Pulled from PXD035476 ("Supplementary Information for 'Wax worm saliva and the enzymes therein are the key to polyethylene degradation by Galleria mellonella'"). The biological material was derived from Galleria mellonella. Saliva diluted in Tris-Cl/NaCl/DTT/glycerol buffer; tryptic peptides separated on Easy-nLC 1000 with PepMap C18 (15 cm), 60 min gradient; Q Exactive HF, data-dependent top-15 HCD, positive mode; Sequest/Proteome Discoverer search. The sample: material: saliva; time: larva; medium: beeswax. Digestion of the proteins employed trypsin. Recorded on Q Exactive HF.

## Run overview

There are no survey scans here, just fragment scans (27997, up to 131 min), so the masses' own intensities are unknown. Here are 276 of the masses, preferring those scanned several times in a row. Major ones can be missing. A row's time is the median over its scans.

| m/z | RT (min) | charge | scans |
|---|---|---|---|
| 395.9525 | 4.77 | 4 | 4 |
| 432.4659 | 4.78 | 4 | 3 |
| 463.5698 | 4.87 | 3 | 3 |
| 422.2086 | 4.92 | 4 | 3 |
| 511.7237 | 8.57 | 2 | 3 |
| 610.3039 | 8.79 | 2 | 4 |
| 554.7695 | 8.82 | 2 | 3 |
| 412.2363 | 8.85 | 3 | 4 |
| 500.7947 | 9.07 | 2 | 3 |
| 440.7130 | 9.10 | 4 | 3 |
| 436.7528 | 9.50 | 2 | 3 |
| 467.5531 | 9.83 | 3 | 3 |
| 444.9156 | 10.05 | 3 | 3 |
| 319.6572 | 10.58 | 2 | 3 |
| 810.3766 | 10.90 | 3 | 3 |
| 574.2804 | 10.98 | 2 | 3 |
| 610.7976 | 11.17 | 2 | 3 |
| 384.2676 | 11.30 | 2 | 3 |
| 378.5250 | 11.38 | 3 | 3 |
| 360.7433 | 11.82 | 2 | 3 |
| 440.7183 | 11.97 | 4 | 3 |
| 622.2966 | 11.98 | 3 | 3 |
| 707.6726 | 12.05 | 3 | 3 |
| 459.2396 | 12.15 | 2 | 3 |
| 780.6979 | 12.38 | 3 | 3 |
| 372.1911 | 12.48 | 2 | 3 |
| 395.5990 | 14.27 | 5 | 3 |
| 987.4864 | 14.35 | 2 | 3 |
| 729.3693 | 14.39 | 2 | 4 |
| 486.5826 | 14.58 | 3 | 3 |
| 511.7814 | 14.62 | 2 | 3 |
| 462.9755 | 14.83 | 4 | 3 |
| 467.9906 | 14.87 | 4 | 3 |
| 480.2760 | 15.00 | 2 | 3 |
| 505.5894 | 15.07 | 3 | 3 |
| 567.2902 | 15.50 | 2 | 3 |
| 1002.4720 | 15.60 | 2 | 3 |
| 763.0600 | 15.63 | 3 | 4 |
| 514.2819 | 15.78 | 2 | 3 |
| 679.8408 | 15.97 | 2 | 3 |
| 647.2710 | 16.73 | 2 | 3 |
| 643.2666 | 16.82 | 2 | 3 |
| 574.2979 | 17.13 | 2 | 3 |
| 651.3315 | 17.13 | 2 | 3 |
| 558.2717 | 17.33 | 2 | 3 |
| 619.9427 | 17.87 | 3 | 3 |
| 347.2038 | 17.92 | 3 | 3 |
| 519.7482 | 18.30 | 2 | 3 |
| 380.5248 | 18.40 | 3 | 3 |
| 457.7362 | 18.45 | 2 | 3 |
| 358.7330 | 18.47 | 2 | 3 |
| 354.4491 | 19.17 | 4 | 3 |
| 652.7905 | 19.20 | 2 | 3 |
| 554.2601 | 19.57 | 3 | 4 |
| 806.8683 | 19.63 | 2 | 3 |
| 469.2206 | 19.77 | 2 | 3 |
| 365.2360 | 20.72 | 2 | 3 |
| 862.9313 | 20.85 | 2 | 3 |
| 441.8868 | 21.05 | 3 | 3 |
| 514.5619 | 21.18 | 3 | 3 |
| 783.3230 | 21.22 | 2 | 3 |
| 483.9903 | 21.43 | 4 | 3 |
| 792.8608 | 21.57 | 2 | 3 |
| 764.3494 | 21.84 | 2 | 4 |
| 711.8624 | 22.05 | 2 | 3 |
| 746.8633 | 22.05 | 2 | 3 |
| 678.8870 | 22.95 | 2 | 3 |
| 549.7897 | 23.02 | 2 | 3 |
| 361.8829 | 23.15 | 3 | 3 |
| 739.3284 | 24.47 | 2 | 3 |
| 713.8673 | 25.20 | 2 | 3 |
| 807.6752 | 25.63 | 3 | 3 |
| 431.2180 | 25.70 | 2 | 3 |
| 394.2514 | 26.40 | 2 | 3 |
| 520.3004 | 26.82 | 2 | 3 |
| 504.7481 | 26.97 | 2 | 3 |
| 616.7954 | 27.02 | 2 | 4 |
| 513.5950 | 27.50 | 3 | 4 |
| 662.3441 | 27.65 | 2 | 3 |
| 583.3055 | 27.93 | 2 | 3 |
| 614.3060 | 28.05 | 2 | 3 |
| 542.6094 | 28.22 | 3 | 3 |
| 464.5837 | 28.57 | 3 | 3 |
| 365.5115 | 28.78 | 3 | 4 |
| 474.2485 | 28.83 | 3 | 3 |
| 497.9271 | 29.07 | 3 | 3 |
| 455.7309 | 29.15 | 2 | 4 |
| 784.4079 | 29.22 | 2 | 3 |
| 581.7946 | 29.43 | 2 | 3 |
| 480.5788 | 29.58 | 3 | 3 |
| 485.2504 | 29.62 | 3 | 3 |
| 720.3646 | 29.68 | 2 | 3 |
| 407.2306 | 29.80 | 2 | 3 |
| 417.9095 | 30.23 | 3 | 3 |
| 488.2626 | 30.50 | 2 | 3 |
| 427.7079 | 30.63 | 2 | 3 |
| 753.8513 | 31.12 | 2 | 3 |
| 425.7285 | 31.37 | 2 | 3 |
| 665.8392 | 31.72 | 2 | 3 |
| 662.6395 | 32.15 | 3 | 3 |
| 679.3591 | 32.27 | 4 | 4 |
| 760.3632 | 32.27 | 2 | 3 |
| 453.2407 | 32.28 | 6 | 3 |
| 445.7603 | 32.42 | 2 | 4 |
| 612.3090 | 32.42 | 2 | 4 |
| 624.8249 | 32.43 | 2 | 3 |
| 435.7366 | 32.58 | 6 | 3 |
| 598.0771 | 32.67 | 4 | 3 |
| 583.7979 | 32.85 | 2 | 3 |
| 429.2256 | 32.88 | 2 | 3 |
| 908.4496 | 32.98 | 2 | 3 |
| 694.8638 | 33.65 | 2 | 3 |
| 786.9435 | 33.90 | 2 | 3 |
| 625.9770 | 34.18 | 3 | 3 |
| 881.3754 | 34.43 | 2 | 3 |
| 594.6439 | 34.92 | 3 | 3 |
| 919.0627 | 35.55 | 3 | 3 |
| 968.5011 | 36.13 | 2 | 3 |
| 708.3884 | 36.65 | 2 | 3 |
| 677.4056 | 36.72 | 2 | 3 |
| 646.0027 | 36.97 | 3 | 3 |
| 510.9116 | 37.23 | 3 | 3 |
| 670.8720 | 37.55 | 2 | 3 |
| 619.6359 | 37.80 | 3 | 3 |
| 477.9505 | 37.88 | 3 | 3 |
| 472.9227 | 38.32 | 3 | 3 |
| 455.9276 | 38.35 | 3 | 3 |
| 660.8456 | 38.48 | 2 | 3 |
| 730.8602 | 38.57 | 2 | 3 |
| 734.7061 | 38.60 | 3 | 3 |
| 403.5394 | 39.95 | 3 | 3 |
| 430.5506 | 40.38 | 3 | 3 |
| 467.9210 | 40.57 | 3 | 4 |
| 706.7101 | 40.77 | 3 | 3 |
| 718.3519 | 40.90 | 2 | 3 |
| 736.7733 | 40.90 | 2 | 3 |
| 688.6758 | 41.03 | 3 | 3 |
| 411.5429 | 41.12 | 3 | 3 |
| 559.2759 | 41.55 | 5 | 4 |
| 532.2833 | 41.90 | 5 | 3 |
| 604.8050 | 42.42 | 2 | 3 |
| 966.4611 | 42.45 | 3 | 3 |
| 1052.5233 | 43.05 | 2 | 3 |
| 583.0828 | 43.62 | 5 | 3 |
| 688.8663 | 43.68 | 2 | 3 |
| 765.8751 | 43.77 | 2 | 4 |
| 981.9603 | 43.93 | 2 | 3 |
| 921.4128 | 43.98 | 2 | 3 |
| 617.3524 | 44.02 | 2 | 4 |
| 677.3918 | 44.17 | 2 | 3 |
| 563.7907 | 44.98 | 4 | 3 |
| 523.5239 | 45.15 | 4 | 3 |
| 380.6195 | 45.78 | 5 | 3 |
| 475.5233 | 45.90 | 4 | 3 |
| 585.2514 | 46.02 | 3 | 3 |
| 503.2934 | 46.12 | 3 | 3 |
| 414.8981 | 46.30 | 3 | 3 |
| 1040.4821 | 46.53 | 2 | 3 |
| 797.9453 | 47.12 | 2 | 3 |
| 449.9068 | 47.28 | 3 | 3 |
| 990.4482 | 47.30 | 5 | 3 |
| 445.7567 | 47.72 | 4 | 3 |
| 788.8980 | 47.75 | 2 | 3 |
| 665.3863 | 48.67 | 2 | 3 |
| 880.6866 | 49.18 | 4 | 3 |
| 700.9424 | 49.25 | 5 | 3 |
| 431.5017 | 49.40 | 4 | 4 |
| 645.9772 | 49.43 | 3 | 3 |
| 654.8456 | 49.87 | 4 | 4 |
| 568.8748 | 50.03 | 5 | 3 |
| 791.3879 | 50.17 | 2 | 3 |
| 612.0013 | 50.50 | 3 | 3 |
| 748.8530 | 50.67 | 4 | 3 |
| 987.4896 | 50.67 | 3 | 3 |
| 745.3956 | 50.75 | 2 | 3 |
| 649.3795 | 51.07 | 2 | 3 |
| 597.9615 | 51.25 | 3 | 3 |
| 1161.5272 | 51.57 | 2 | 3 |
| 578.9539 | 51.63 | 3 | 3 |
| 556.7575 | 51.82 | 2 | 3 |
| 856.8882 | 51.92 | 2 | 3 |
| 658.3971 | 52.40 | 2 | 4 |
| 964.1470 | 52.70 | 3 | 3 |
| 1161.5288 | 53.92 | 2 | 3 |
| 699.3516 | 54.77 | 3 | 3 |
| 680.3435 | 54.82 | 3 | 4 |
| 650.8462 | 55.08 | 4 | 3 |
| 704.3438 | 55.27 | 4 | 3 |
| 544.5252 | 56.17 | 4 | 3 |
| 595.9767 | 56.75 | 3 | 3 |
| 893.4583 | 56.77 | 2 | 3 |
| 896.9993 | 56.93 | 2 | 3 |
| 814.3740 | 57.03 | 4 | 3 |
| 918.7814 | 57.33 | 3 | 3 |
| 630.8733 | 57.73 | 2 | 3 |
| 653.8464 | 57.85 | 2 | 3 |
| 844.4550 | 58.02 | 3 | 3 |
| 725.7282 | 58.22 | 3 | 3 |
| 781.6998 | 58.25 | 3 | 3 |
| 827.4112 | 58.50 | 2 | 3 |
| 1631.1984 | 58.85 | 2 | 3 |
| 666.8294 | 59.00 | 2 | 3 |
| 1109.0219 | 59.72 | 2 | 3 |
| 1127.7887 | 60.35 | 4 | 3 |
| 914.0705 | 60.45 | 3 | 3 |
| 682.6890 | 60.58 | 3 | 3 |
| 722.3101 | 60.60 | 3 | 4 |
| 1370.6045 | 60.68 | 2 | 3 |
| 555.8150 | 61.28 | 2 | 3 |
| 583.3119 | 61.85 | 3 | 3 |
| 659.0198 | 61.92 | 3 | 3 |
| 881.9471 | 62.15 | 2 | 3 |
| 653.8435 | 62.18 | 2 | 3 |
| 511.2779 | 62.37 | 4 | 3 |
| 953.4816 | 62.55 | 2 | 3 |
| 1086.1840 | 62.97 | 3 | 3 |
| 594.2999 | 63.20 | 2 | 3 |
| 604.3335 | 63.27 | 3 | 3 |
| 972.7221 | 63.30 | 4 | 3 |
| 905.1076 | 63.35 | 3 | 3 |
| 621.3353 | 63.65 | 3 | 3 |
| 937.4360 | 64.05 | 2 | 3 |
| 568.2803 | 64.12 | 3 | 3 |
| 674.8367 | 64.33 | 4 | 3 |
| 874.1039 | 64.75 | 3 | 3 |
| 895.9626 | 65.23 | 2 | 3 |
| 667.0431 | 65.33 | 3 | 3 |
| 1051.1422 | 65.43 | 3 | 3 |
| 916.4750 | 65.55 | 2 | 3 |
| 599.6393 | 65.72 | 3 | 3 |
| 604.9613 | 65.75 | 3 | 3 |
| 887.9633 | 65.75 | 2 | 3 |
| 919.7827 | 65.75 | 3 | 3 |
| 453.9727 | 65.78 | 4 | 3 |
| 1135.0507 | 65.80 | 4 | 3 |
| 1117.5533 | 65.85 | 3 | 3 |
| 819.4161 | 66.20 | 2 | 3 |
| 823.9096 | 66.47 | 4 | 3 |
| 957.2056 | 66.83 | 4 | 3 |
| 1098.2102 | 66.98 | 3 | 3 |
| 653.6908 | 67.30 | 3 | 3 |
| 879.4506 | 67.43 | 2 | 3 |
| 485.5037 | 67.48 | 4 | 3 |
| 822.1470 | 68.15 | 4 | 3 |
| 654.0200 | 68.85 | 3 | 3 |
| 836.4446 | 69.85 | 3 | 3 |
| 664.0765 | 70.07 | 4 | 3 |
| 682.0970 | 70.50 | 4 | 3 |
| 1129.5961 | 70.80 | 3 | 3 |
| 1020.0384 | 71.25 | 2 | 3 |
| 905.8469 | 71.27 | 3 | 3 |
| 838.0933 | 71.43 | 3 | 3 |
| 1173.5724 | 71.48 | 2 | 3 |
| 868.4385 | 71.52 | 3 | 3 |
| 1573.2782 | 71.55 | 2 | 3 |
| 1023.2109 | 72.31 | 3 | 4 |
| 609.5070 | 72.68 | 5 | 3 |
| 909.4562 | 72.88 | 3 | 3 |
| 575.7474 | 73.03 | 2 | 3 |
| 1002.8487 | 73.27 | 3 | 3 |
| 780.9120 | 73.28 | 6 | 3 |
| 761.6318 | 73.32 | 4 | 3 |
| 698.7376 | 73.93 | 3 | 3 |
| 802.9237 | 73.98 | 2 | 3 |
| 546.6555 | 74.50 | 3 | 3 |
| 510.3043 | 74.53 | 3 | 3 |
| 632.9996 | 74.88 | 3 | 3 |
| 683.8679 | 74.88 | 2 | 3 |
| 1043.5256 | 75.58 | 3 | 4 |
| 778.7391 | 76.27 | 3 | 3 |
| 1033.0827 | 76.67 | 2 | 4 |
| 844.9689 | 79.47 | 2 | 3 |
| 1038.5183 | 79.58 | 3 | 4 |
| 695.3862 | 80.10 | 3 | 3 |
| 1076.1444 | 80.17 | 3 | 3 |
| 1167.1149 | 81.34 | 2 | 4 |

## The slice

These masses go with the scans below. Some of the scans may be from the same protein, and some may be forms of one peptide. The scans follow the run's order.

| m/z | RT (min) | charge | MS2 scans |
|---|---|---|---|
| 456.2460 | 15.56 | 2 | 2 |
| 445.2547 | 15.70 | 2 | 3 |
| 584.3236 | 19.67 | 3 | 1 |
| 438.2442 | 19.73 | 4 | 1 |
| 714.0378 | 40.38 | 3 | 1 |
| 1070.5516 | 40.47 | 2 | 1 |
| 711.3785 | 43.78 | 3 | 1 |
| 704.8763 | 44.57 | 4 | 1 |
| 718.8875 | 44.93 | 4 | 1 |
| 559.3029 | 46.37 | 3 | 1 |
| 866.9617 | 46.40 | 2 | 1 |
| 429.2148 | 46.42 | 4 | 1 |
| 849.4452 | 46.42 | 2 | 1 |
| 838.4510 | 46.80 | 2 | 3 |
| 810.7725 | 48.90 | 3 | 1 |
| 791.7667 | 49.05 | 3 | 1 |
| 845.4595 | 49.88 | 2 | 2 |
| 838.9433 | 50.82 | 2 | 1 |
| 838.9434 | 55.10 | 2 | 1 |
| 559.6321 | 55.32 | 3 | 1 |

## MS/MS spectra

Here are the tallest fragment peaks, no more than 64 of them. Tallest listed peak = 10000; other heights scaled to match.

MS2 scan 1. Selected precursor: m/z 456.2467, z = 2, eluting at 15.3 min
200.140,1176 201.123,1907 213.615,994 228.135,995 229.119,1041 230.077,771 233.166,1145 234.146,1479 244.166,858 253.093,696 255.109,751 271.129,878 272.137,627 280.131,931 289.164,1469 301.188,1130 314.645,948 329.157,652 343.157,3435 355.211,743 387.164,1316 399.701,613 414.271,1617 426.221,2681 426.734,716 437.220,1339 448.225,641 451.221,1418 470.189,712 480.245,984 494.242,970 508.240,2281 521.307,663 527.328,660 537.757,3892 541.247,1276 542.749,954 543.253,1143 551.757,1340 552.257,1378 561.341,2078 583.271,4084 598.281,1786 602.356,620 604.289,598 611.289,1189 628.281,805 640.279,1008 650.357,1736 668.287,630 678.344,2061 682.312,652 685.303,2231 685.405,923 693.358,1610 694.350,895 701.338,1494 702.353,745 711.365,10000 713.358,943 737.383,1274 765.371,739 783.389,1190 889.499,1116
Proposed sequence: SILNVESK with a sodium ion in place of a proton (+21.982 Da) (unlocalised)
Reliability: 0.90
Source protein: Apolipophorin isoform X1 (LOC113521068, A0A6J1X726)
Annotated peaks:
ion	m/z
y2 +SK	234.146
y5 +NVE(na)	598.281
y6 +L	711.365
b2 +SI	201.123
b6	678.344
b7 +S	765.371
y6-H2O	693.358
a7	737.383

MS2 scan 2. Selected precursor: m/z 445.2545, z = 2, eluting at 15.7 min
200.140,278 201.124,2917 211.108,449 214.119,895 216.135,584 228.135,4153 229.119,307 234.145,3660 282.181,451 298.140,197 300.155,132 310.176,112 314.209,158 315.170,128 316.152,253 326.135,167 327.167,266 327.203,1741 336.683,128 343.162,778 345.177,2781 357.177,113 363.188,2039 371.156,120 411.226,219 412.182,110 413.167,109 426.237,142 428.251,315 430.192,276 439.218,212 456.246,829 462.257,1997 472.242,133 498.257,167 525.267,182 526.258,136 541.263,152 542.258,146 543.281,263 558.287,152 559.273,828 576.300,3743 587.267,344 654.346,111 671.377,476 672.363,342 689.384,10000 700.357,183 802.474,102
Compared with scan 1, this peptide measures about 21.98 Da lighter. Recurring here: scan 1's b2 and y2. Shifted by that mass: that scan's y5 to 576.300, y6 to 689.384.
Proposed sequence: SILNVESK
Reliability: 0.99
Source protein: Apolipophorin isoform X1 (LOC113521068, A0A6J1X726)
Annotated peaks:
ion	m/z
y2 +SK	234.145
y3 +E	363.188
y4 +V	462.257
y5 +N	576.300
y6 +L	689.384
y7 +I	802.474
b2 +SI	201.124
b3 +L	314.209
b4 +N	428.251
y2-H2O	216.135
y3-H2O	345.177
y5-H2O	558.287
y5-NH3	559.273
y6-H2O	671.377
y6-NH3	672.363
y6-NH3^2	336.683
b4-NH3	411.226
int(LN-CO)	200.140
int(VE-H2O)	211.108
int(NV)	214.119
int(LN)	228.135
int(VE)	229.119
int(VES-H2O)	298.140
int(VES)	316.152
int(LNV)	327.203
int(NVE)	343.162
int(NVES)	430.192
int(LNVE)	456.246

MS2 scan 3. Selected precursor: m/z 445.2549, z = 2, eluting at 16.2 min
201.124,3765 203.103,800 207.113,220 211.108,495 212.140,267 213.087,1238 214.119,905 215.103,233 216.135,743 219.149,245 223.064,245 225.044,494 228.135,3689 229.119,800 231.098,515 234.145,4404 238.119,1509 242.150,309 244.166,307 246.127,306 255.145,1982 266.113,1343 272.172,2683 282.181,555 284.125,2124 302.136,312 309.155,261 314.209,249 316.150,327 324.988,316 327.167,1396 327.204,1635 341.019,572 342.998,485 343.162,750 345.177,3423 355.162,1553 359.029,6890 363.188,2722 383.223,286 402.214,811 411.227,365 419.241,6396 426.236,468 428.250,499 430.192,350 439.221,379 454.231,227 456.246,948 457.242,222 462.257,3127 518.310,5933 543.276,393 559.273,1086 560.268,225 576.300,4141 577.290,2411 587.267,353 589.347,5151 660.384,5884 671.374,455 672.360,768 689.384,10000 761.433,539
Same precursor as scan 2. Shared peaks include scan 2's b2, b3, b4, y2, y3, y4, y5 and y6.
Proposed sequence: SILNVESK
Reliability: 0.99
Source protein: Apolipophorin isoform X1 (LOC113521068, A0A6J1X726)
Annotated peaks:
ion	m/z
y2 +SK	234.145
y3 +E	363.188
y4 +V	462.257
y5 +N	576.300
y6 +L	689.384
b2 +SI	201.124
b3 +L	314.209
b4 +N	428.250
y2-H2O	216.135
y3-H2O	345.177
y5-NH3	559.273
y6-H2O	671.374
y6-NH3	672.360
b4-NH3	411.227
int(VES)	316.150
int(LNV)	327.204
int(NVE)	343.162
int(NVES)	430.192
int(LNVE)	456.246
Looks chimeric with: ETAAVFPR [z=2] - b2 231.098, y2 272.172, b3 302.136, y3 419.241, y4 518.310, y5 589.347, y6 660.384, y7 761.433

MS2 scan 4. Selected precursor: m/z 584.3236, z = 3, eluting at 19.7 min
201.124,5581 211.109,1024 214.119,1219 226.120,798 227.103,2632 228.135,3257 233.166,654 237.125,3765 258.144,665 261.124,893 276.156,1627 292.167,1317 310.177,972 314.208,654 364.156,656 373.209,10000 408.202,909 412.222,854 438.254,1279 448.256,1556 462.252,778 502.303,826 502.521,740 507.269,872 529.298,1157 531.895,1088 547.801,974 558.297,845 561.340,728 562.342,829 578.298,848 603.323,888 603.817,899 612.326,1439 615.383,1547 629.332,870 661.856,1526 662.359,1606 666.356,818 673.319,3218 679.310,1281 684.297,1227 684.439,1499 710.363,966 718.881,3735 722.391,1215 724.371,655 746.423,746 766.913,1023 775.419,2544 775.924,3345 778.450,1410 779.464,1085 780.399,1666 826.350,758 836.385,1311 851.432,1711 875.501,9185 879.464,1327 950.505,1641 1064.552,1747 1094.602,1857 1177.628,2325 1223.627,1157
Proposed sequence: SILNVESKVNHGVPEK picked at isotope +1
Reliability: 0.99
Source protein: Apolipophorin isoform X1 (LOC113521068, A0A6J1X726)
Annotated peaks:
ion	m/z
y2 +EK	276.156
y3 +P	373.209
y5 +GV	529.298
y6 +H	666.356
y7 +N	780.399
y8 +V	879.464
y10 +SK	1094.602
y10^2	547.801
y11 +E	1223.627
y11^2	612.326
y12^2 +V	661.856
y13^2 +N	718.881
y14^2 +L	775.419
b2 +SI	201.124
b3 +L	314.208
y2-H2O	258.144
y11-H2O^2	603.323
y13-NH3^2	710.363
y14-NH3^2	766.913
int(VNHG)	408.202
y12^2 M+1	662.359
y14^2 M+1	775.924

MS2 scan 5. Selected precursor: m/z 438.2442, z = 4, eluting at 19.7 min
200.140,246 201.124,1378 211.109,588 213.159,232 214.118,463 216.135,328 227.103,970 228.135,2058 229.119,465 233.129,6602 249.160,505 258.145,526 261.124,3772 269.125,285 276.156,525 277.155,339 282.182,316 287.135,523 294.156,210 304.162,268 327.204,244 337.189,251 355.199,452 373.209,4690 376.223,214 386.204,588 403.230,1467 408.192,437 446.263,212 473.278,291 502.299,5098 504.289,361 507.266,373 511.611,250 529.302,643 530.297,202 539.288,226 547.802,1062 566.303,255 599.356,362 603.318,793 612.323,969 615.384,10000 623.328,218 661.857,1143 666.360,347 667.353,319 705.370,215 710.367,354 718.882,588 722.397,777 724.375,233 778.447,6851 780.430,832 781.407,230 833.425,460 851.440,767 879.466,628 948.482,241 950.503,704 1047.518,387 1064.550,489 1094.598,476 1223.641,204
Against scan 3, the neutral mass is about 860.45 Da heavier. Recurring here: that scan's b2. Shifted by that mass: that scan's y2 to 1094.598 (y10 here), y3 to 1223.641 (y11 here).
Proposed sequence: SILNVESKVNHGVPEK
Reliability: 0.99
Source protein: Apolipophorin isoform X1 (LOC113521068, A0A6J1X726)
Annotated peaks:
ion	m/z
y2 +EK	276.156
y3 +P	373.209
y5 +GV	529.302
y6 +H	666.360
y8 +VN	879.466
y9^2 +K	504.289
y10 +S	1094.598
y10^2	547.802
y11 +E	1223.641
y11^2	612.323
y12^2 +V	661.857
y13^2 +N	718.882
b2 +SI	201.124
y2-H2O	258.145
y3-H2O	355.199
y10-NH3^2	539.288
y11-H2O^2	603.318
y13-NH3^2	710.367
int(HGV)	294.156
int(LNV)	327.204

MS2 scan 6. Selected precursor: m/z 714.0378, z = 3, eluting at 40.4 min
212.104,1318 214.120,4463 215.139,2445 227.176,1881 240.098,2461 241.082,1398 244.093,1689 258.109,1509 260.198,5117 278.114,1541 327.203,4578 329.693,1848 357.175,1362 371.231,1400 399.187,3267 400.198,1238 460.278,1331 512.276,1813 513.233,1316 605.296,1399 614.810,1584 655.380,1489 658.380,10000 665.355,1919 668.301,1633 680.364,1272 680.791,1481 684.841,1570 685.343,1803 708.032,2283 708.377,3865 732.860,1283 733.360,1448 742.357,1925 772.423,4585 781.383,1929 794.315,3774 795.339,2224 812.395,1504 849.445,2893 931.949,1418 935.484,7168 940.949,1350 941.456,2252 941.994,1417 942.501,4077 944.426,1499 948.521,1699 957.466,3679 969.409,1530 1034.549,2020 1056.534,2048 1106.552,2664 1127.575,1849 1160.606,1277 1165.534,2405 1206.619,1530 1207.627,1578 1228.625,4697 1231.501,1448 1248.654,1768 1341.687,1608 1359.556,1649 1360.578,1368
Proposed sequence: unidentified

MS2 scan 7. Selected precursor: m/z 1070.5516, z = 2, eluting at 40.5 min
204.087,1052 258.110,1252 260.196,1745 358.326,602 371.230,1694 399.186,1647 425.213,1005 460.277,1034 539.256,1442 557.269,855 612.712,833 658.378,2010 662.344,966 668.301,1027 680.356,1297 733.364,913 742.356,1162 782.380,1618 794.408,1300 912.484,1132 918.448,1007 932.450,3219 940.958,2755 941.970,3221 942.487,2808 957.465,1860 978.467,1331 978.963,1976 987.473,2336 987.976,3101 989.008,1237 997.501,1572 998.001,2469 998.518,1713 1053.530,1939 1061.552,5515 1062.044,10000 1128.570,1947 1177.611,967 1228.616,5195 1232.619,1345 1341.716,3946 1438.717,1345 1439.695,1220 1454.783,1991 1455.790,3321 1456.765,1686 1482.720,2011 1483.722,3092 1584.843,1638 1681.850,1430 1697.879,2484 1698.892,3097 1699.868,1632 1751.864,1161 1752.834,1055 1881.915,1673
Proposed sequence: no reliable match

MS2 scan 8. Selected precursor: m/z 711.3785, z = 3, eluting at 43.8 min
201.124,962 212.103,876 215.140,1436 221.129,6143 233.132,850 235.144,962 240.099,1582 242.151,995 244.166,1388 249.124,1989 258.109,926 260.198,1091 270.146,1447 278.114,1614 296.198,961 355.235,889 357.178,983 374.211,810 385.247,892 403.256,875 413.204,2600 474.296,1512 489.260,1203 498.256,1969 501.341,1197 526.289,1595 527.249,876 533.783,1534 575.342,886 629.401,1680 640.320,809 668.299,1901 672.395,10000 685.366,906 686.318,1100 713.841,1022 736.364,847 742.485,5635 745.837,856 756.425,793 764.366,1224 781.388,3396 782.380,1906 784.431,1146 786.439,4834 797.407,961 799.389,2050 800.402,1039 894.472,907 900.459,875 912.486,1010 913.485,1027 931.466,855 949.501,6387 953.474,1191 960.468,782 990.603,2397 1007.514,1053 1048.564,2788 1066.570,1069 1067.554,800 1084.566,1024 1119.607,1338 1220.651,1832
Proposed sequence: EQGKNELITAVYNPTAE(me)IK
Reliability: 0.90
Source protein: Apolipophorin isoform X1 (LOC113521068, A0A6J1X726)
Annotated peaks:
ion	m/z
y2 +IK	260.198
y3 +E(me)	403.256
y4 +A	474.296
y5 +T	575.342
y6 +P	672.395
y7 +N	786.439
y8 +Y	949.501
y9 +V	1048.564
y10 +A	1119.607
y11 +T	1220.651
b2 +EQ	258.109
b6	686.318
b7 +L	799.389
b8 +I	912.486
b10 +TA	1084.566
y3-H2O	385.247
b2-H2O	240.099
b6-H2O	668.299
b7-H2O	781.388
b8-H2O	894.472
b10-H2O^2	533.783
parent^2	1066.570
int(NP)	212.103
int(IT)	215.140
int(PTA)	270.146
int(YN)	278.114
int(NEL)	357.178
int(PTAE(me))	413.204
int(PTAE(me)I)	526.289
b8 M+1	913.485

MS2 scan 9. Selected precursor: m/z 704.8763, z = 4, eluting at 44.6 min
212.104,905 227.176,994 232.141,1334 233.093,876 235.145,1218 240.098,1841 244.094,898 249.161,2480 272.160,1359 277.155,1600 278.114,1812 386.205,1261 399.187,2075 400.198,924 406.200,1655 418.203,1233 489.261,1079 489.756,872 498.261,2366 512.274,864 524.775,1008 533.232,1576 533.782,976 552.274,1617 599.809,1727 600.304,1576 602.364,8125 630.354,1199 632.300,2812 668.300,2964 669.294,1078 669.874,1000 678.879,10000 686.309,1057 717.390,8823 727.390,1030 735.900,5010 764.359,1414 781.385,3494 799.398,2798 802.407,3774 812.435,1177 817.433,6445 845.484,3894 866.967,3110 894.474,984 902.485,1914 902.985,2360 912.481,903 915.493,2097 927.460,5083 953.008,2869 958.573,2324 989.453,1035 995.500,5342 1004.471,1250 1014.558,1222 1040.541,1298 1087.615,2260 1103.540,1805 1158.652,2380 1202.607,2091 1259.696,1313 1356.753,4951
Compared with scan 8, this peptide measures about 684.36 Da heavier. Shared peaks include that scan's b6, b7 and b8. Moved by the same mass: that scan's y3 to 1087.615 (y9 here), y4 to 1158.652 (y10 here), y5 to 1259.696 (y11 here), y6 to 1356.753 (y12 here).
Proposed sequence: EQGKNELITAVYNPTAEIKN(deam)SQVLR
Reliability: 0.98
Source protein: Apolipophorin isoform X1 (LOC113521068, A0A6J1X726)
Annotated peaks:
ion	m/z
y5	602.364
y6 +N(deam)	717.390
y7 +K	845.484
y8 +I	958.573
y9 +E	1087.615
y10 +A	1158.652
y11 +T	1259.696
y11^2	630.354
y12 +P	1356.753
y12^2	678.879
y13^2 +N	735.900
y14^2 +Y	817.433
y15^2 +V	866.967
y16^2 +A	902.485
y17^2 +T	953.008
b6	686.309
b7 +L	799.398
b7^2	400.198
b8 +I	912.481
y12-H2O^2	669.874
y13-NH3^2	727.390
b2-H2O	240.098
b6-H2O	668.300
b7-H2O	781.385
b8-H2O	894.474
b9-H2O^2	498.261
b10-H2O^2	533.782
int(NP)	212.104
int(LI)	227.176
int(NE)	244.094
int(TAV)	272.160
int(YN)	278.114
int(PTAE)	399.187
int(PTAEI)	512.274
y16^2 M+1	902.985

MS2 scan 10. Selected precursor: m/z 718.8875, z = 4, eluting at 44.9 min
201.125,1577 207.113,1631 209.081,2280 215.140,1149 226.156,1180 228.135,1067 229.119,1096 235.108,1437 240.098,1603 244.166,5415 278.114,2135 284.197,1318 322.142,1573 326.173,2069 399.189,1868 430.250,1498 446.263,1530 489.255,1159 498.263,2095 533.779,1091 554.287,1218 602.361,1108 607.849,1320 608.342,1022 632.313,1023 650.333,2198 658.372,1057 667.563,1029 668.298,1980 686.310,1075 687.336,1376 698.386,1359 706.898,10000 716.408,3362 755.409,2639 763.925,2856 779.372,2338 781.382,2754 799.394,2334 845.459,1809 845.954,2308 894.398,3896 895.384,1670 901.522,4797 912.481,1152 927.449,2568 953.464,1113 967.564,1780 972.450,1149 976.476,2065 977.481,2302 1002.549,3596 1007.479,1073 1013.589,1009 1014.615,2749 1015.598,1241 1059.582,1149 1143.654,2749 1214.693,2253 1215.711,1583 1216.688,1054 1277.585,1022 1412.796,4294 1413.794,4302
Relative to scan 9, this peptide measures about 56.04 Da heavier. The peaks in common include scan 9's b6, b7, b8 and y5. Moved by the same mass, divided by the ion's charge: scan 9's y7 to 901.522, y8 to 1014.615, y9 to 1143.654, y10 to 1214.693, y11^2 to 658.372.
Proposed sequence: EQGKNELITAVYNPTAEIK(cam)NSQVLR
Reliability: 0.90
Source protein: Apolipophorin isoform X1 (LOC113521068, A0A6J1X726)
Annotated peaks:
ion	m/z
y5	602.361
y6 +N	716.408
y7 +K(cam)	901.522
y8 +I	1014.615
y9 +E	1143.654
y10 +A	1214.693
y10^2	607.849
y11^2 +T	658.372
y12 +P	1412.796
y12^2	706.898
y13^2 +N	763.925
y14^2 +Y	845.459
b6	686.310
b7 +L	799.394
b8 +I	912.481
y6-H2O	698.386
y13-NH3^2	755.409
b2-H2O	240.098
b6-H2O	668.298
b7-H2O	781.382
b9-H2O^2	498.263
b10-H2O^2	533.779
int(IT)	215.140
int(QV)	228.135
int(YN)	278.114
int(PTAE)	399.189
y14^2 M+1	845.954
y12 M+1	1413.794

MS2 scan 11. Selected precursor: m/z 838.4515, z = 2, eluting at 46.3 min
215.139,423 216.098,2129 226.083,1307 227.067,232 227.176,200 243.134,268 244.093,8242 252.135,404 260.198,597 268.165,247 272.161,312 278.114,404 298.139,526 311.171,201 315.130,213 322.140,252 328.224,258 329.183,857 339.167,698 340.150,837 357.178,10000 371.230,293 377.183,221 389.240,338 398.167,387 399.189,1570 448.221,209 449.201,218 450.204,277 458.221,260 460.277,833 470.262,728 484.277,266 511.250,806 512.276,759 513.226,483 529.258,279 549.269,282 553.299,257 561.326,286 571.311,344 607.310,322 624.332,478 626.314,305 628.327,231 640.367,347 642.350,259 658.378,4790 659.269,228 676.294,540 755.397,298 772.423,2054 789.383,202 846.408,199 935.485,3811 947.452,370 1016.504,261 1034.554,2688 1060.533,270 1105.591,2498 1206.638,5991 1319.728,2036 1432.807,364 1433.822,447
Proposed sequence: NELITAVYNPTAEIK
Reliability: 0.99
Source protein: Apolipophorin isoform X1 (LOC113521068, A0A6J1X726)
Annotated peaks:
ion	m/z
y2 +IK	260.198
y3 +E	389.240
y4 +A	460.277
y5 +T	561.326
y6 +P	658.378
y7 +N	772.423
y8 +Y	935.485
y9 +V	1034.554
y10 +A	1105.591
y10^2	553.299
y11 +T	1206.638
y12 +I	1319.728
y13 +L	1432.807
b2 +NE	244.093
b3 +L	357.178
b4 +I	470.262
b5 +T	571.311
b6 +A	642.350
y3-H2O	371.230
y6-H2O	640.367
y7-NH3	755.397
b2-H2O	226.083
b2-NH3	227.067
b3-H2O	339.167
b3-NH3	340.150
b6-H2O	624.332
a2	216.098
a3	329.183
int(IT)	215.139
int(LI)	227.176
int(EL)	243.134
int(TAV)	272.161
int(YN)	278.114
int(LIT)	328.224
int(VYN)	377.183
int(PTAE)	399.189
int(AVYN)	448.221
int(PTAEI)	512.276
y13 M+1	1433.822

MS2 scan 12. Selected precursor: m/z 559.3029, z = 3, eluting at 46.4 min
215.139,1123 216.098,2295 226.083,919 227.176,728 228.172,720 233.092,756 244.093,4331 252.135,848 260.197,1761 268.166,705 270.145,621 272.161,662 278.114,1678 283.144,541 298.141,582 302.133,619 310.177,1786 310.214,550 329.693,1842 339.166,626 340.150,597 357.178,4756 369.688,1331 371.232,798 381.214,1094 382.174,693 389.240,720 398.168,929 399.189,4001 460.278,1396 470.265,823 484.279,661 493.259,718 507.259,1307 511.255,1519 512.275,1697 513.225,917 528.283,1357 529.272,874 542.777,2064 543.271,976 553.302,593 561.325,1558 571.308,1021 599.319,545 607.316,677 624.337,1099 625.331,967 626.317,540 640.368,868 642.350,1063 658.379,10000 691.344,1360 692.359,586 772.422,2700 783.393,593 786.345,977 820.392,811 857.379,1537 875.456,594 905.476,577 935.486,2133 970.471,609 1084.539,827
Same neutral mass as scan 11, in a different charge state and at about the same time. Shared peaks include scan 11's y2, y3, y4, y5, y6, y7, y8 and y10^2.
Proposed sequence: NELITAVYNPTAEIK
Reliability: 0.99
Source protein: Apolipophorin isoform X1 (LOC113521068, A0A6J1X726)
Annotated peaks:
ion	m/z
y2 +IK	260.197
y3 +E	389.240
y4 +A	460.278
y5 +T	561.325
y6 +P	658.379
y6^2	329.693
y7 +N	772.422
y8 +Y	935.486
y10^2 +AV	553.302
b2 +NE	244.093
b3 +L	357.178
b4 +I	470.265
b5 +T	571.308
b6 +A	642.350
y3-H2O	371.232
y5-H2O^2	272.161
y6-H2O	640.368
b2-H2O	226.083
b3-H2O	339.166
b3-NH3	340.150
b6-H2O	624.337
a2	216.098
int(IT)	215.139
int(LI)	227.176
int(PTA-H2O)	252.135
int(PTA)	270.145
int(YN)	278.114
int(TAE)	302.133
int(PTAE)	399.189
int(PTAEI)	512.275

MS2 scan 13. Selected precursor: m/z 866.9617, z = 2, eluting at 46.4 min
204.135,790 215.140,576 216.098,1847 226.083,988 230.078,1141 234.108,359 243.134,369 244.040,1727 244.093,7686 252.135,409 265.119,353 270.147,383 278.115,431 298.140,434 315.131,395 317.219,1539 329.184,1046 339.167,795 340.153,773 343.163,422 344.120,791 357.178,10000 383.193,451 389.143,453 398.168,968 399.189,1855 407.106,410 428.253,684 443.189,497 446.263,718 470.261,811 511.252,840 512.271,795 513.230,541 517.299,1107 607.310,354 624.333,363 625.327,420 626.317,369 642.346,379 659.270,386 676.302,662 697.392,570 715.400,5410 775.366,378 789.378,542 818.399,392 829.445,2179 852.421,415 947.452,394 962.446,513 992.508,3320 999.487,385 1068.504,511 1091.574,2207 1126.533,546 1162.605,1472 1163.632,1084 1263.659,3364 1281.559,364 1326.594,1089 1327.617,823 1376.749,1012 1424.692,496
Proposed sequence: unknown

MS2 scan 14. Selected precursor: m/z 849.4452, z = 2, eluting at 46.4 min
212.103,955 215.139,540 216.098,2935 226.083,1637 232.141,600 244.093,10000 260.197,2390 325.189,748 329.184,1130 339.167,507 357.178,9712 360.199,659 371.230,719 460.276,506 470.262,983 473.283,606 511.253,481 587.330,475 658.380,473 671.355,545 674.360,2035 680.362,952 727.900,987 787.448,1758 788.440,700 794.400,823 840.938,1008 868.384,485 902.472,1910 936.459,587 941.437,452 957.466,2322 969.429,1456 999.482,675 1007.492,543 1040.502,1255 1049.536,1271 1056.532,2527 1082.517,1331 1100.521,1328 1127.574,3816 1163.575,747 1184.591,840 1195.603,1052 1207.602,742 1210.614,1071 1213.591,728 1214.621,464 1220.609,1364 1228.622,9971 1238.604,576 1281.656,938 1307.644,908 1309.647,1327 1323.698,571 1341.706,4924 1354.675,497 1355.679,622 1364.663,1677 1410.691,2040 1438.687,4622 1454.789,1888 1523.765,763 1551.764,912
Proposed sequence: no confident match

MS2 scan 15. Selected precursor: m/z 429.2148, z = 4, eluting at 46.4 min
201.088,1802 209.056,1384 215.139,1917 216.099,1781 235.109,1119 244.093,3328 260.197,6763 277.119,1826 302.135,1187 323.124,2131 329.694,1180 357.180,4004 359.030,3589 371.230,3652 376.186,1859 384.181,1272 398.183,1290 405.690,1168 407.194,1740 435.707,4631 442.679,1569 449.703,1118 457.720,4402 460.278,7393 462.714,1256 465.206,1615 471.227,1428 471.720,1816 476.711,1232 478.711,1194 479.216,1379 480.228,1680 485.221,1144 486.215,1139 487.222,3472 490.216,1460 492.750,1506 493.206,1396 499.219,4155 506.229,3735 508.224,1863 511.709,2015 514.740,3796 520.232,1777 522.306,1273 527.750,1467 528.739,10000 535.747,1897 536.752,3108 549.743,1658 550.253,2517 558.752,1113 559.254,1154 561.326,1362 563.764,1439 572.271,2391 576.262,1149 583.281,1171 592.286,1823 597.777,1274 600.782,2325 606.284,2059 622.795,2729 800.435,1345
Proposed sequence: unidentified

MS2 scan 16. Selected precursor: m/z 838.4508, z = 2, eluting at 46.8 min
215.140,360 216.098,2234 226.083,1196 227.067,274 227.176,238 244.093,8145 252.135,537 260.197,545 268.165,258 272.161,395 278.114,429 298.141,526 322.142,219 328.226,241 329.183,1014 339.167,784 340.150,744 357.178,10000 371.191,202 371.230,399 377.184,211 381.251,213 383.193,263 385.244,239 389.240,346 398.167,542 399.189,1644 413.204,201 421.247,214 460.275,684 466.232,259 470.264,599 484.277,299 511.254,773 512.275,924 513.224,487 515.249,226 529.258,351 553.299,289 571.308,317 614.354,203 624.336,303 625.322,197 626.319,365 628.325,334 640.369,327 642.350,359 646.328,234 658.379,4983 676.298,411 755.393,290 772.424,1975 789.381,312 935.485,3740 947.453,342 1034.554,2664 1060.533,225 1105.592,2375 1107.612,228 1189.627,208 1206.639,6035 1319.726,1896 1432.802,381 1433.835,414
Same neutral mass as scan 12, at another charge and at about the same time. The peaks in common include scan 12's b6, y2, y3, y4, y6, y7, y8 and y10^2.
Proposed sequence: NELITAVYNPTAEIK
Reliability: 0.99
Source protein: Apolipophorin isoform X1 (LOC113521068, A0A6J1X726)
Annotated peaks:
ion	m/z
y2 +IK	260.197
y3 +E	389.240
y4 +A	460.275
y6 +PT	658.379
y7 +N	772.424
y8 +Y	935.485
y9 +V	1034.554
y10 +A	1105.592
y10^2	553.299
y11 +T	1206.639
y12 +I	1319.726
y13 +L	1432.802
b2 +NE	244.093
b3 +L	357.178
b4 +I	470.264
b5 +T	571.308
b6 +A	642.350
y3-H2O	371.230
y6-H2O	640.369
y7-NH3	755.393
b2-H2O	226.083
b2-NH3	227.067
b3-H2O	339.167
b3-NH3	340.150
b6-H2O	624.336
b6-NH3	625.322
a2	216.098
a3	329.183
a6	614.354
int(IT)	215.140
int(LI)	227.176
int(TAV)	272.161
int(YN)	278.114
int(LIT)	328.226
int(VYN)	377.184
int(ITAV)	385.244
int(PTAE)	399.189
int(PTAEI)	512.275

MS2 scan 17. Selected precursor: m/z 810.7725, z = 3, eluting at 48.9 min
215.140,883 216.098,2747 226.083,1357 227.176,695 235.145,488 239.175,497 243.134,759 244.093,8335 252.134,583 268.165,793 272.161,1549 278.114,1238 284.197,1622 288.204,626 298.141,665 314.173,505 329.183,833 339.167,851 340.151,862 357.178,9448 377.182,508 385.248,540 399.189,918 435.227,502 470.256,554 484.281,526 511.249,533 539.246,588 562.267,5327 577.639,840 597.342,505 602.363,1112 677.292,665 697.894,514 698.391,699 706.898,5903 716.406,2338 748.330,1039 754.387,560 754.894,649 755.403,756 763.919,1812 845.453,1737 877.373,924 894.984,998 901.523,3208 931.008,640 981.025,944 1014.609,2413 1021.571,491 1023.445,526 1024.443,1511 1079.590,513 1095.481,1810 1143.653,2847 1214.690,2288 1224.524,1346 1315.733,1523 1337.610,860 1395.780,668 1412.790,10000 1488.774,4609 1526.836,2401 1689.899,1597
Relative to scan 10, the neutral mass is about 442.23 Da lighter. Recurring here: that scan's y7, y8, y9, y10, y12, y12^2, y13^2 and y14^2. Moved by the same mass: that scan's b7 to 357.178 (b3 here).
Proposed sequence: NELITAVYNPTAEIK(cam)NSQVLR
Reliability: 0.90
Source protein: Apolipophorin isoform X1 (LOC113521068, A0A6J1X726)
Annotated peaks:
ion	m/z
y2 +LR	288.204
y5 +SQV	602.363
y6 +N	716.406
y7 +K(cam)	901.523
y8 +I	1014.609
y9 +E	1143.653
y10 +A	1214.690
y11 +T	1315.733
y12 +P	1412.790
y12^2	706.898
y13 +N	1526.836
y13^2	763.919
y14 +Y	1689.899
y14^2	845.453
y15^2 +V	894.984
y17^2 +TA	981.025
b2 +NE	244.093
b3 +L	357.178
y6-H2O	698.391
y12-H2O^2	697.894
y13-NH3^2	755.403
b2-H2O	226.083
b3-H2O	339.167
b3-NH3	340.151
a2	216.098
a3	329.183
int(IT)	215.140
int(LI)	227.176
int(EL)	243.134
int(TAV)	272.161
int(YN)	278.114
int(AEI)	314.173
int(VYN)	377.182
int(ITAV)	385.248
int(PTAE)	399.189
int(TAVY)	435.227

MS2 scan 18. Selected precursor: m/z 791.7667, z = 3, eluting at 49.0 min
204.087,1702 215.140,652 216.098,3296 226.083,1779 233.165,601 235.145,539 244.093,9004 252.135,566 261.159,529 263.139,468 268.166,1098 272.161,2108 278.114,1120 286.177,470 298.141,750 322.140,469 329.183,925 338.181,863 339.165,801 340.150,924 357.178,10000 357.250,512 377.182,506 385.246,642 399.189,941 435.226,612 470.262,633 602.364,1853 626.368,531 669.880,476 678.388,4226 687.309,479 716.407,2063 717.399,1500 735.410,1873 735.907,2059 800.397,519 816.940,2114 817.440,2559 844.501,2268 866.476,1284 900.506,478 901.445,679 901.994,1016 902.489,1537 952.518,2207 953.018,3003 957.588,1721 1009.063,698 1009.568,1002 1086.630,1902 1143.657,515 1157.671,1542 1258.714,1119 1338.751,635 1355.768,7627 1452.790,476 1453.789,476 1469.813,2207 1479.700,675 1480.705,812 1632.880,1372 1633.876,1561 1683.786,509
Against scan 17, this peptide measures about 57.02 Da lighter. Shared peaks include that scan's b2, b3, y5 and y6. Moved by the same mass: that scan's y7 to 844.501, y8 to 957.588, y9 to 1086.630, y10 to 1157.671, y11 to 1258.714.
Proposed sequence: NELITAVYNPTAEIKNSQVLR
Reliability: 0.99
Source protein: Apolipophorin isoform X1 (LOC113521068, A0A6J1X726)
Annotated peaks:
ion	m/z
y5	602.364
y6 +N	716.407
y7 +K	844.501
y8 +I	957.588
y9 +E	1086.630
y10 +A	1157.671
y11 +T	1258.714
y12 +P	1355.768
y12^2	678.388
y13 +N	1469.813
y13^2	735.410
y14 +Y	1632.880
y14^2	816.940
y15^2 +V	866.476
y16^2 +A	901.994
y17^2 +T	952.518
y18^2 +I	1009.063
b2 +NE	244.093
b3 +L	357.178
b4 +I	470.262
y12-NH3	1338.751
y12-NH3^2	669.880
y13-NH3	1452.790
b2-H2O	226.083
b3-H2O	339.165
b3-NH3	340.150
a2	216.098
a3	329.183
int(IT)	215.140
int(VY-CO)	235.145
int(VY)	263.139
int(ITA-H2O)	268.166
int(TAV)	272.161
int(YN)	278.114
int(ITA)	286.177
int(VYN)	377.182
int(ITAV)	385.246
int(PTAE)	399.189
int(TAVY)	435.226
y13^2 M+1	735.907
y14^2 M+1	817.440
y16^2 M+1	902.489
y17^2 M+1	953.018
y18^2 M+1	1009.568
y13-NH3 M+1	1453.789
y14 M+1	1633.876

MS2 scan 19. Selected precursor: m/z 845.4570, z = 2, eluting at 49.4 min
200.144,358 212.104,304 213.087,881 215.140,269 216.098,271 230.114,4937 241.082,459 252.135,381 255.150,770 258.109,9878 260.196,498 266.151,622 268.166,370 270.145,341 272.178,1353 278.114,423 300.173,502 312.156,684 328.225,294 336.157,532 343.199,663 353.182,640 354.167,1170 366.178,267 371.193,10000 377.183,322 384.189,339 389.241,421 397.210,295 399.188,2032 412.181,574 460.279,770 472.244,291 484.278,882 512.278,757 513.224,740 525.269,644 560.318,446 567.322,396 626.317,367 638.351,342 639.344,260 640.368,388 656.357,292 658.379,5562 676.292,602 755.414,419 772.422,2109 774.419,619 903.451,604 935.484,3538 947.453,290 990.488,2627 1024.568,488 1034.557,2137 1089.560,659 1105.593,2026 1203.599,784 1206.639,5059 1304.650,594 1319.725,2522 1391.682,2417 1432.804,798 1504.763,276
Against scan 11, the neutral mass is about 14.01 Da heavier. The peaks in common include that scan's y6, y7, y8, y9, y10, y11, y12 and y13. Shifted by that mass: that scan's b2 to 258.109, b3 to 371.193, b4 to 484.278, b6 to 656.357.
Proposed sequence: NE(me)LITAVYNPTAEIK
Reliability: 0.90
Source protein: Apolipophorin isoform X1 (LOC113521068, A0A6J1X726)
Annotated peaks:
ion	m/z
y2 +IK	260.196
y3 +E	389.241
y4 +A	460.279
y6 +PT	658.379
y7 +N	772.422
y8 +Y	935.484
y9 +V	1034.557
y10 +A	1105.593
y11 +T	1206.639
y12 +I	1319.725
y13 +L	1432.804
b2 +NE(me)	258.109
b3 +L	371.193
b4 +I	484.278
b6 +TA	656.357
y6-H2O	640.368
b2-NH3	241.082
b3-H2O	353.182
b3-NH3	354.167
b6-H2O	638.351
a2	230.114
a3	343.199
int(NP)	212.104
int(IT)	215.140
int(PTA-H2O)	252.135
int(PTA)	270.145
int(YN)	278.114
int(LIT)	328.225
int(VYN)	377.183
int(NPTA)	384.189
int(PTAE)	399.188

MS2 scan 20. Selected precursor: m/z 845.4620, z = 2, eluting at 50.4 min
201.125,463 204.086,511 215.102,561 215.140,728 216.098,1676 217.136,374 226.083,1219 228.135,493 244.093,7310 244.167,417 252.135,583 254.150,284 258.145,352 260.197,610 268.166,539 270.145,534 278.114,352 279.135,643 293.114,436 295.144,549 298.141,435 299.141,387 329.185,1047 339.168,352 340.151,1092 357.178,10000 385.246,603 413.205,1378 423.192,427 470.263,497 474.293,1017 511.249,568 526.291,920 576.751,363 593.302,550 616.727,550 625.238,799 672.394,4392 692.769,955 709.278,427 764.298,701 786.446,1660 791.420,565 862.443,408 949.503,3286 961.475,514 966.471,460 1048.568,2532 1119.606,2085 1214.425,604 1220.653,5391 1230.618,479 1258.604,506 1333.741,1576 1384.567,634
Compared with scan 11, the neutral mass is about 14.02 Da heavier. Recurring here: that scan's b2, b3, b4 and y2. Shifted by that mass: that scan's y4 to 474.293, y6 to 672.394, y8 to 949.503, y9 to 1048.568, y10 to 1119.606.
Proposed sequence: NELITAVYNPTAE(me)IK
Reliability: 0.90
Source protein: Apolipophorin isoform X1 (LOC113521068, A0A6J1X726)
Annotated peaks:
ion	m/z
y2 +IK	260.197
y4 +AE(me)	474.293
y6 +PT	672.394
y8 +YN	949.503
y9 +V	1048.568
y10 +A	1119.606
y11 +T	1220.653
y12 +I	1333.741
b2 +NE	244.093
b3 +L	357.178
b4 +I	470.263
y3-H2O	385.246
b2-H2O	226.083
b3-H2O	339.168
b3-NH3	340.151
a2	216.098
a3	329.185
int(AE(me))	215.102
int(IT)	215.140
int(PTA-H2O)	252.135
int(PTA)	270.145
int(YN)	278.114
int(PTAE(me))	413.205
int(PTAE(me)I)	526.291

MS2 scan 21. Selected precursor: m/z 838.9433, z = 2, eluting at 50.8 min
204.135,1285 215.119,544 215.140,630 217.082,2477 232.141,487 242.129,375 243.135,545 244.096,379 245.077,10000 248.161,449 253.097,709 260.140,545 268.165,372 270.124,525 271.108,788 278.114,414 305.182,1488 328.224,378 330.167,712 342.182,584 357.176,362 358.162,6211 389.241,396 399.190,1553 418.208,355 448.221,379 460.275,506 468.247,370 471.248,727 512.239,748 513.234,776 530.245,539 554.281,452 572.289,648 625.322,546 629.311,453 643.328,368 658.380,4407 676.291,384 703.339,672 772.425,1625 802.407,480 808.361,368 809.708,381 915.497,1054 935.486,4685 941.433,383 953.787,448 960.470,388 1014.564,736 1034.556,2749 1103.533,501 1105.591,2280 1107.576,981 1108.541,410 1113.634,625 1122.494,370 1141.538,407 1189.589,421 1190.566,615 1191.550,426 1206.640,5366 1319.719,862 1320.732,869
Compared with scan 11, the neutral mass is about 0.98 Da heavier. The peaks in common include that scan's y4, y6, y7, y8, y9, y10, y11 and y12. Moved by the same mass: that scan's b2 to 245.077, b3 to 358.162, b4 to 471.248, b5 to 572.289, b6 to 643.328.
Proposed sequence: N(deam)ELITAVYNPTAEIK
Reliability: 0.98
Source protein: Apolipophorin isoform X1 (LOC113521068, A0A6J1X726)
Annotated peaks:
ion	m/z
y3 +EIK	389.241
y4 +A	460.275
y6 +PT	658.380
y7 +N	772.425
y8 +Y	935.486
y8^2	468.247
y9 +V	1034.556
y10 +A	1105.591
y11 +T	1206.640
y12 +I	1319.719
b2 +N(deam)E	245.077
b3 +L	358.162
b4 +I	471.248
b5 +T	572.289
b6 +A	643.328
b5-H2O	554.281
b6-H2O	625.322
a2	217.082
a3	330.167
int(IT)	215.140
int(EL)	243.135
int(YN)	278.114
int(LIT)	328.224
int(PTAE)	399.190
int(AVYN)	448.221
y12 M+1	1320.732

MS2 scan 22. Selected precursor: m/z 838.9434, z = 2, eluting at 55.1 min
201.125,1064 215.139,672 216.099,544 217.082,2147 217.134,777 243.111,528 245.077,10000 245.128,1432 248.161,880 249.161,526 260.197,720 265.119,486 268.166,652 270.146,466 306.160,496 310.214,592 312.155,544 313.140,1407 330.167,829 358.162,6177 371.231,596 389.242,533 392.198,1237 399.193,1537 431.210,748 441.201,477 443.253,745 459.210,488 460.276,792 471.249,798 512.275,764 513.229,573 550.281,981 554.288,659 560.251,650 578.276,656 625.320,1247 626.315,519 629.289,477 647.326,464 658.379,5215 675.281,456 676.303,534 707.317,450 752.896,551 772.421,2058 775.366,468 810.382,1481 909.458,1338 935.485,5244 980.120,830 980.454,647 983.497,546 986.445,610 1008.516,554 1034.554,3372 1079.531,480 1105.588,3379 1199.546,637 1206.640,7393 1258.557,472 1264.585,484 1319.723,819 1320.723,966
The same precursor as scan 21, but 4 min later. Shared peaks include scan 21's y4, y6, y7, y8, y9, y10, y11 and y12.
Proposed sequence: N(deam)ELITAVYNPTAEIK
Reliability: 0.98
Source protein: Apolipophorin isoform X1 (LOC113521068, A0A6J1X726)
Annotated peaks:
ion	m/z
y2 +IK	260.197
y3 +E	389.242
y4 +A	460.276
y6 +PT	658.379
y7 +N	772.421
y8 +Y	935.485
y9 +V	1034.554
y10 +A	1105.588
y11 +T	1206.640
y12 +I	1319.723
b2 +N(deam)E	245.077
b3 +L	358.162
b4 +I	471.249
y3-H2O	371.231
y4-NH3	443.253
b5-H2O	554.288
b6-H2O	625.320
a2	217.082
a3	330.167
int(IT)	215.139
int(PTA)	270.146
int(PTAEI)	512.275
y12 M+1	1320.723

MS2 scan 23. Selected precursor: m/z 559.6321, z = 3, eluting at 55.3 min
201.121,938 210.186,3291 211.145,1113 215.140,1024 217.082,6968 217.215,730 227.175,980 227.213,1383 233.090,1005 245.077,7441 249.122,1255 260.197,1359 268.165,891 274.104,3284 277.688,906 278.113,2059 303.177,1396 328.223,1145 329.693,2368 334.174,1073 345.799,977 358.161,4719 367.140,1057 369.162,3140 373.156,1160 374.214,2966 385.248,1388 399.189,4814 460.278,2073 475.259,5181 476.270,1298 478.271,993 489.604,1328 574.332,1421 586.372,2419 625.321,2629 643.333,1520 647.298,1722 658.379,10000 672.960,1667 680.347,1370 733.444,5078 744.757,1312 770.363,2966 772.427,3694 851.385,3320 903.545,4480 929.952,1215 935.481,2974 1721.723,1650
Same neutral mass as scan 22, at another charge and at about the same time. Shared peaks include scan 22's b2, b3, y2, y4, y6, y7 and y8.
Proposed sequence: N(deam)ELITAVYNPTAEIK
Reliability: 0.98
Source protein: Apolipophorin isoform X1 (LOC113521068, A0A6J1X726)
Annotated peaks:
ion	m/z
y2 +IK	260.197
y4 +AE	460.278
y6 +PT	658.379
y6^2	329.693
y7 +N	772.427
y8 +Y	935.481
y13^3	478.271
b2 +N(deam)E	245.077
b3 +L	358.161
b6 +ITA	643.333
b6-H2O	625.321
a2	217.082
int(LIT)	328.223
int(AVY)	334.174
int(ITAV)	385.248
int(PTAE)	399.189

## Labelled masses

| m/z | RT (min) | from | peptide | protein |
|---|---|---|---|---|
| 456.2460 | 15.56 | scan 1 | SILNVESK + a sodium ion in place of a proton (+21.982 Da) (site open) | Apolipophorin isoform X1 (A0A6J1X726) |
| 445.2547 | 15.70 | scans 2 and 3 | SILNVESK | Apolipophorin isoform X1 (A0A6J1X726) |
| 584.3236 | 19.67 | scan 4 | SILNVESKVNHGVPEK picked at isotope +1 | Apolipophorin isoform X1 (A0A6J1X726) |
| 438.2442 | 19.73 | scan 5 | SILNVESKVNHGVPEK | Apolipophorin isoform X1 (A0A6J1X726) |
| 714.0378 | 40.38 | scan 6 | unknown | - |
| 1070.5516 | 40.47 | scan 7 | unknown | - |
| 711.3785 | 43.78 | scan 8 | EQGKNELITAVYNPTAE(me)IK | Apolipophorin isoform X1 (A0A6J1X726) |
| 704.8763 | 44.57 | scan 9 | EQGKNELITAVYNPTAEIKN(deam)SQVLR | Apolipophorin isoform X1 (A0A6J1X726) |
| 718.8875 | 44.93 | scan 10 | EQGKNELITAVYNPTAEIK(cam)NSQVLR | Apolipophorin isoform X1 (A0A6J1X726) |
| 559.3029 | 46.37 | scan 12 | NELITAVYNPTAEIK | Apolipophorin isoform X1 (A0A6J1X726) |
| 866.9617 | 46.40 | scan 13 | unknown | - |
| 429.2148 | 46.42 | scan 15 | unknown | - |
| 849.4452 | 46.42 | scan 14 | unknown | - |
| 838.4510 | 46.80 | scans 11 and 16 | NELITAVYNPTAEIK | Apolipophorin isoform X1 (A0A6J1X726) |
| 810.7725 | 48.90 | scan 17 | NELITAVYNPTAEIK(cam)NSQVLR | Apolipophorin isoform X1 (A0A6J1X726) |
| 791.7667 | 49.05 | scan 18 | NELITAVYNPTAEIKNSQVLR | Apolipophorin isoform X1 (A0A6J1X726) |
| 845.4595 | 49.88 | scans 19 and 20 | NELITAVYNPTAE(me)IK | Apolipophorin isoform X1 (A0A6J1X726) |
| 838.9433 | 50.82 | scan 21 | N(deam)ELITAVYNPTAEIK | Apolipophorin isoform X1 (A0A6J1X726) |
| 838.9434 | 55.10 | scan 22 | N(deam)ELITAVYNPTAEIK | Apolipophorin isoform X1 (A0A6J1X726) |
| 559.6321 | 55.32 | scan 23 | N(deam)ELITAVYNPTAEIK | Apolipophorin isoform X1 (A0A6J1X726) |

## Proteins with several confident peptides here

- Scans 1, 2, 3, 4, 5, 8, 9, 10, 11, 12, 16, 17, 18, 19, 20, 21, 22 and 23: 6 peptides of Apolipophorin isoform X1 (LOC113521068, A0A6J1X726). These scans cover residues 191-231 of its 3305 residues.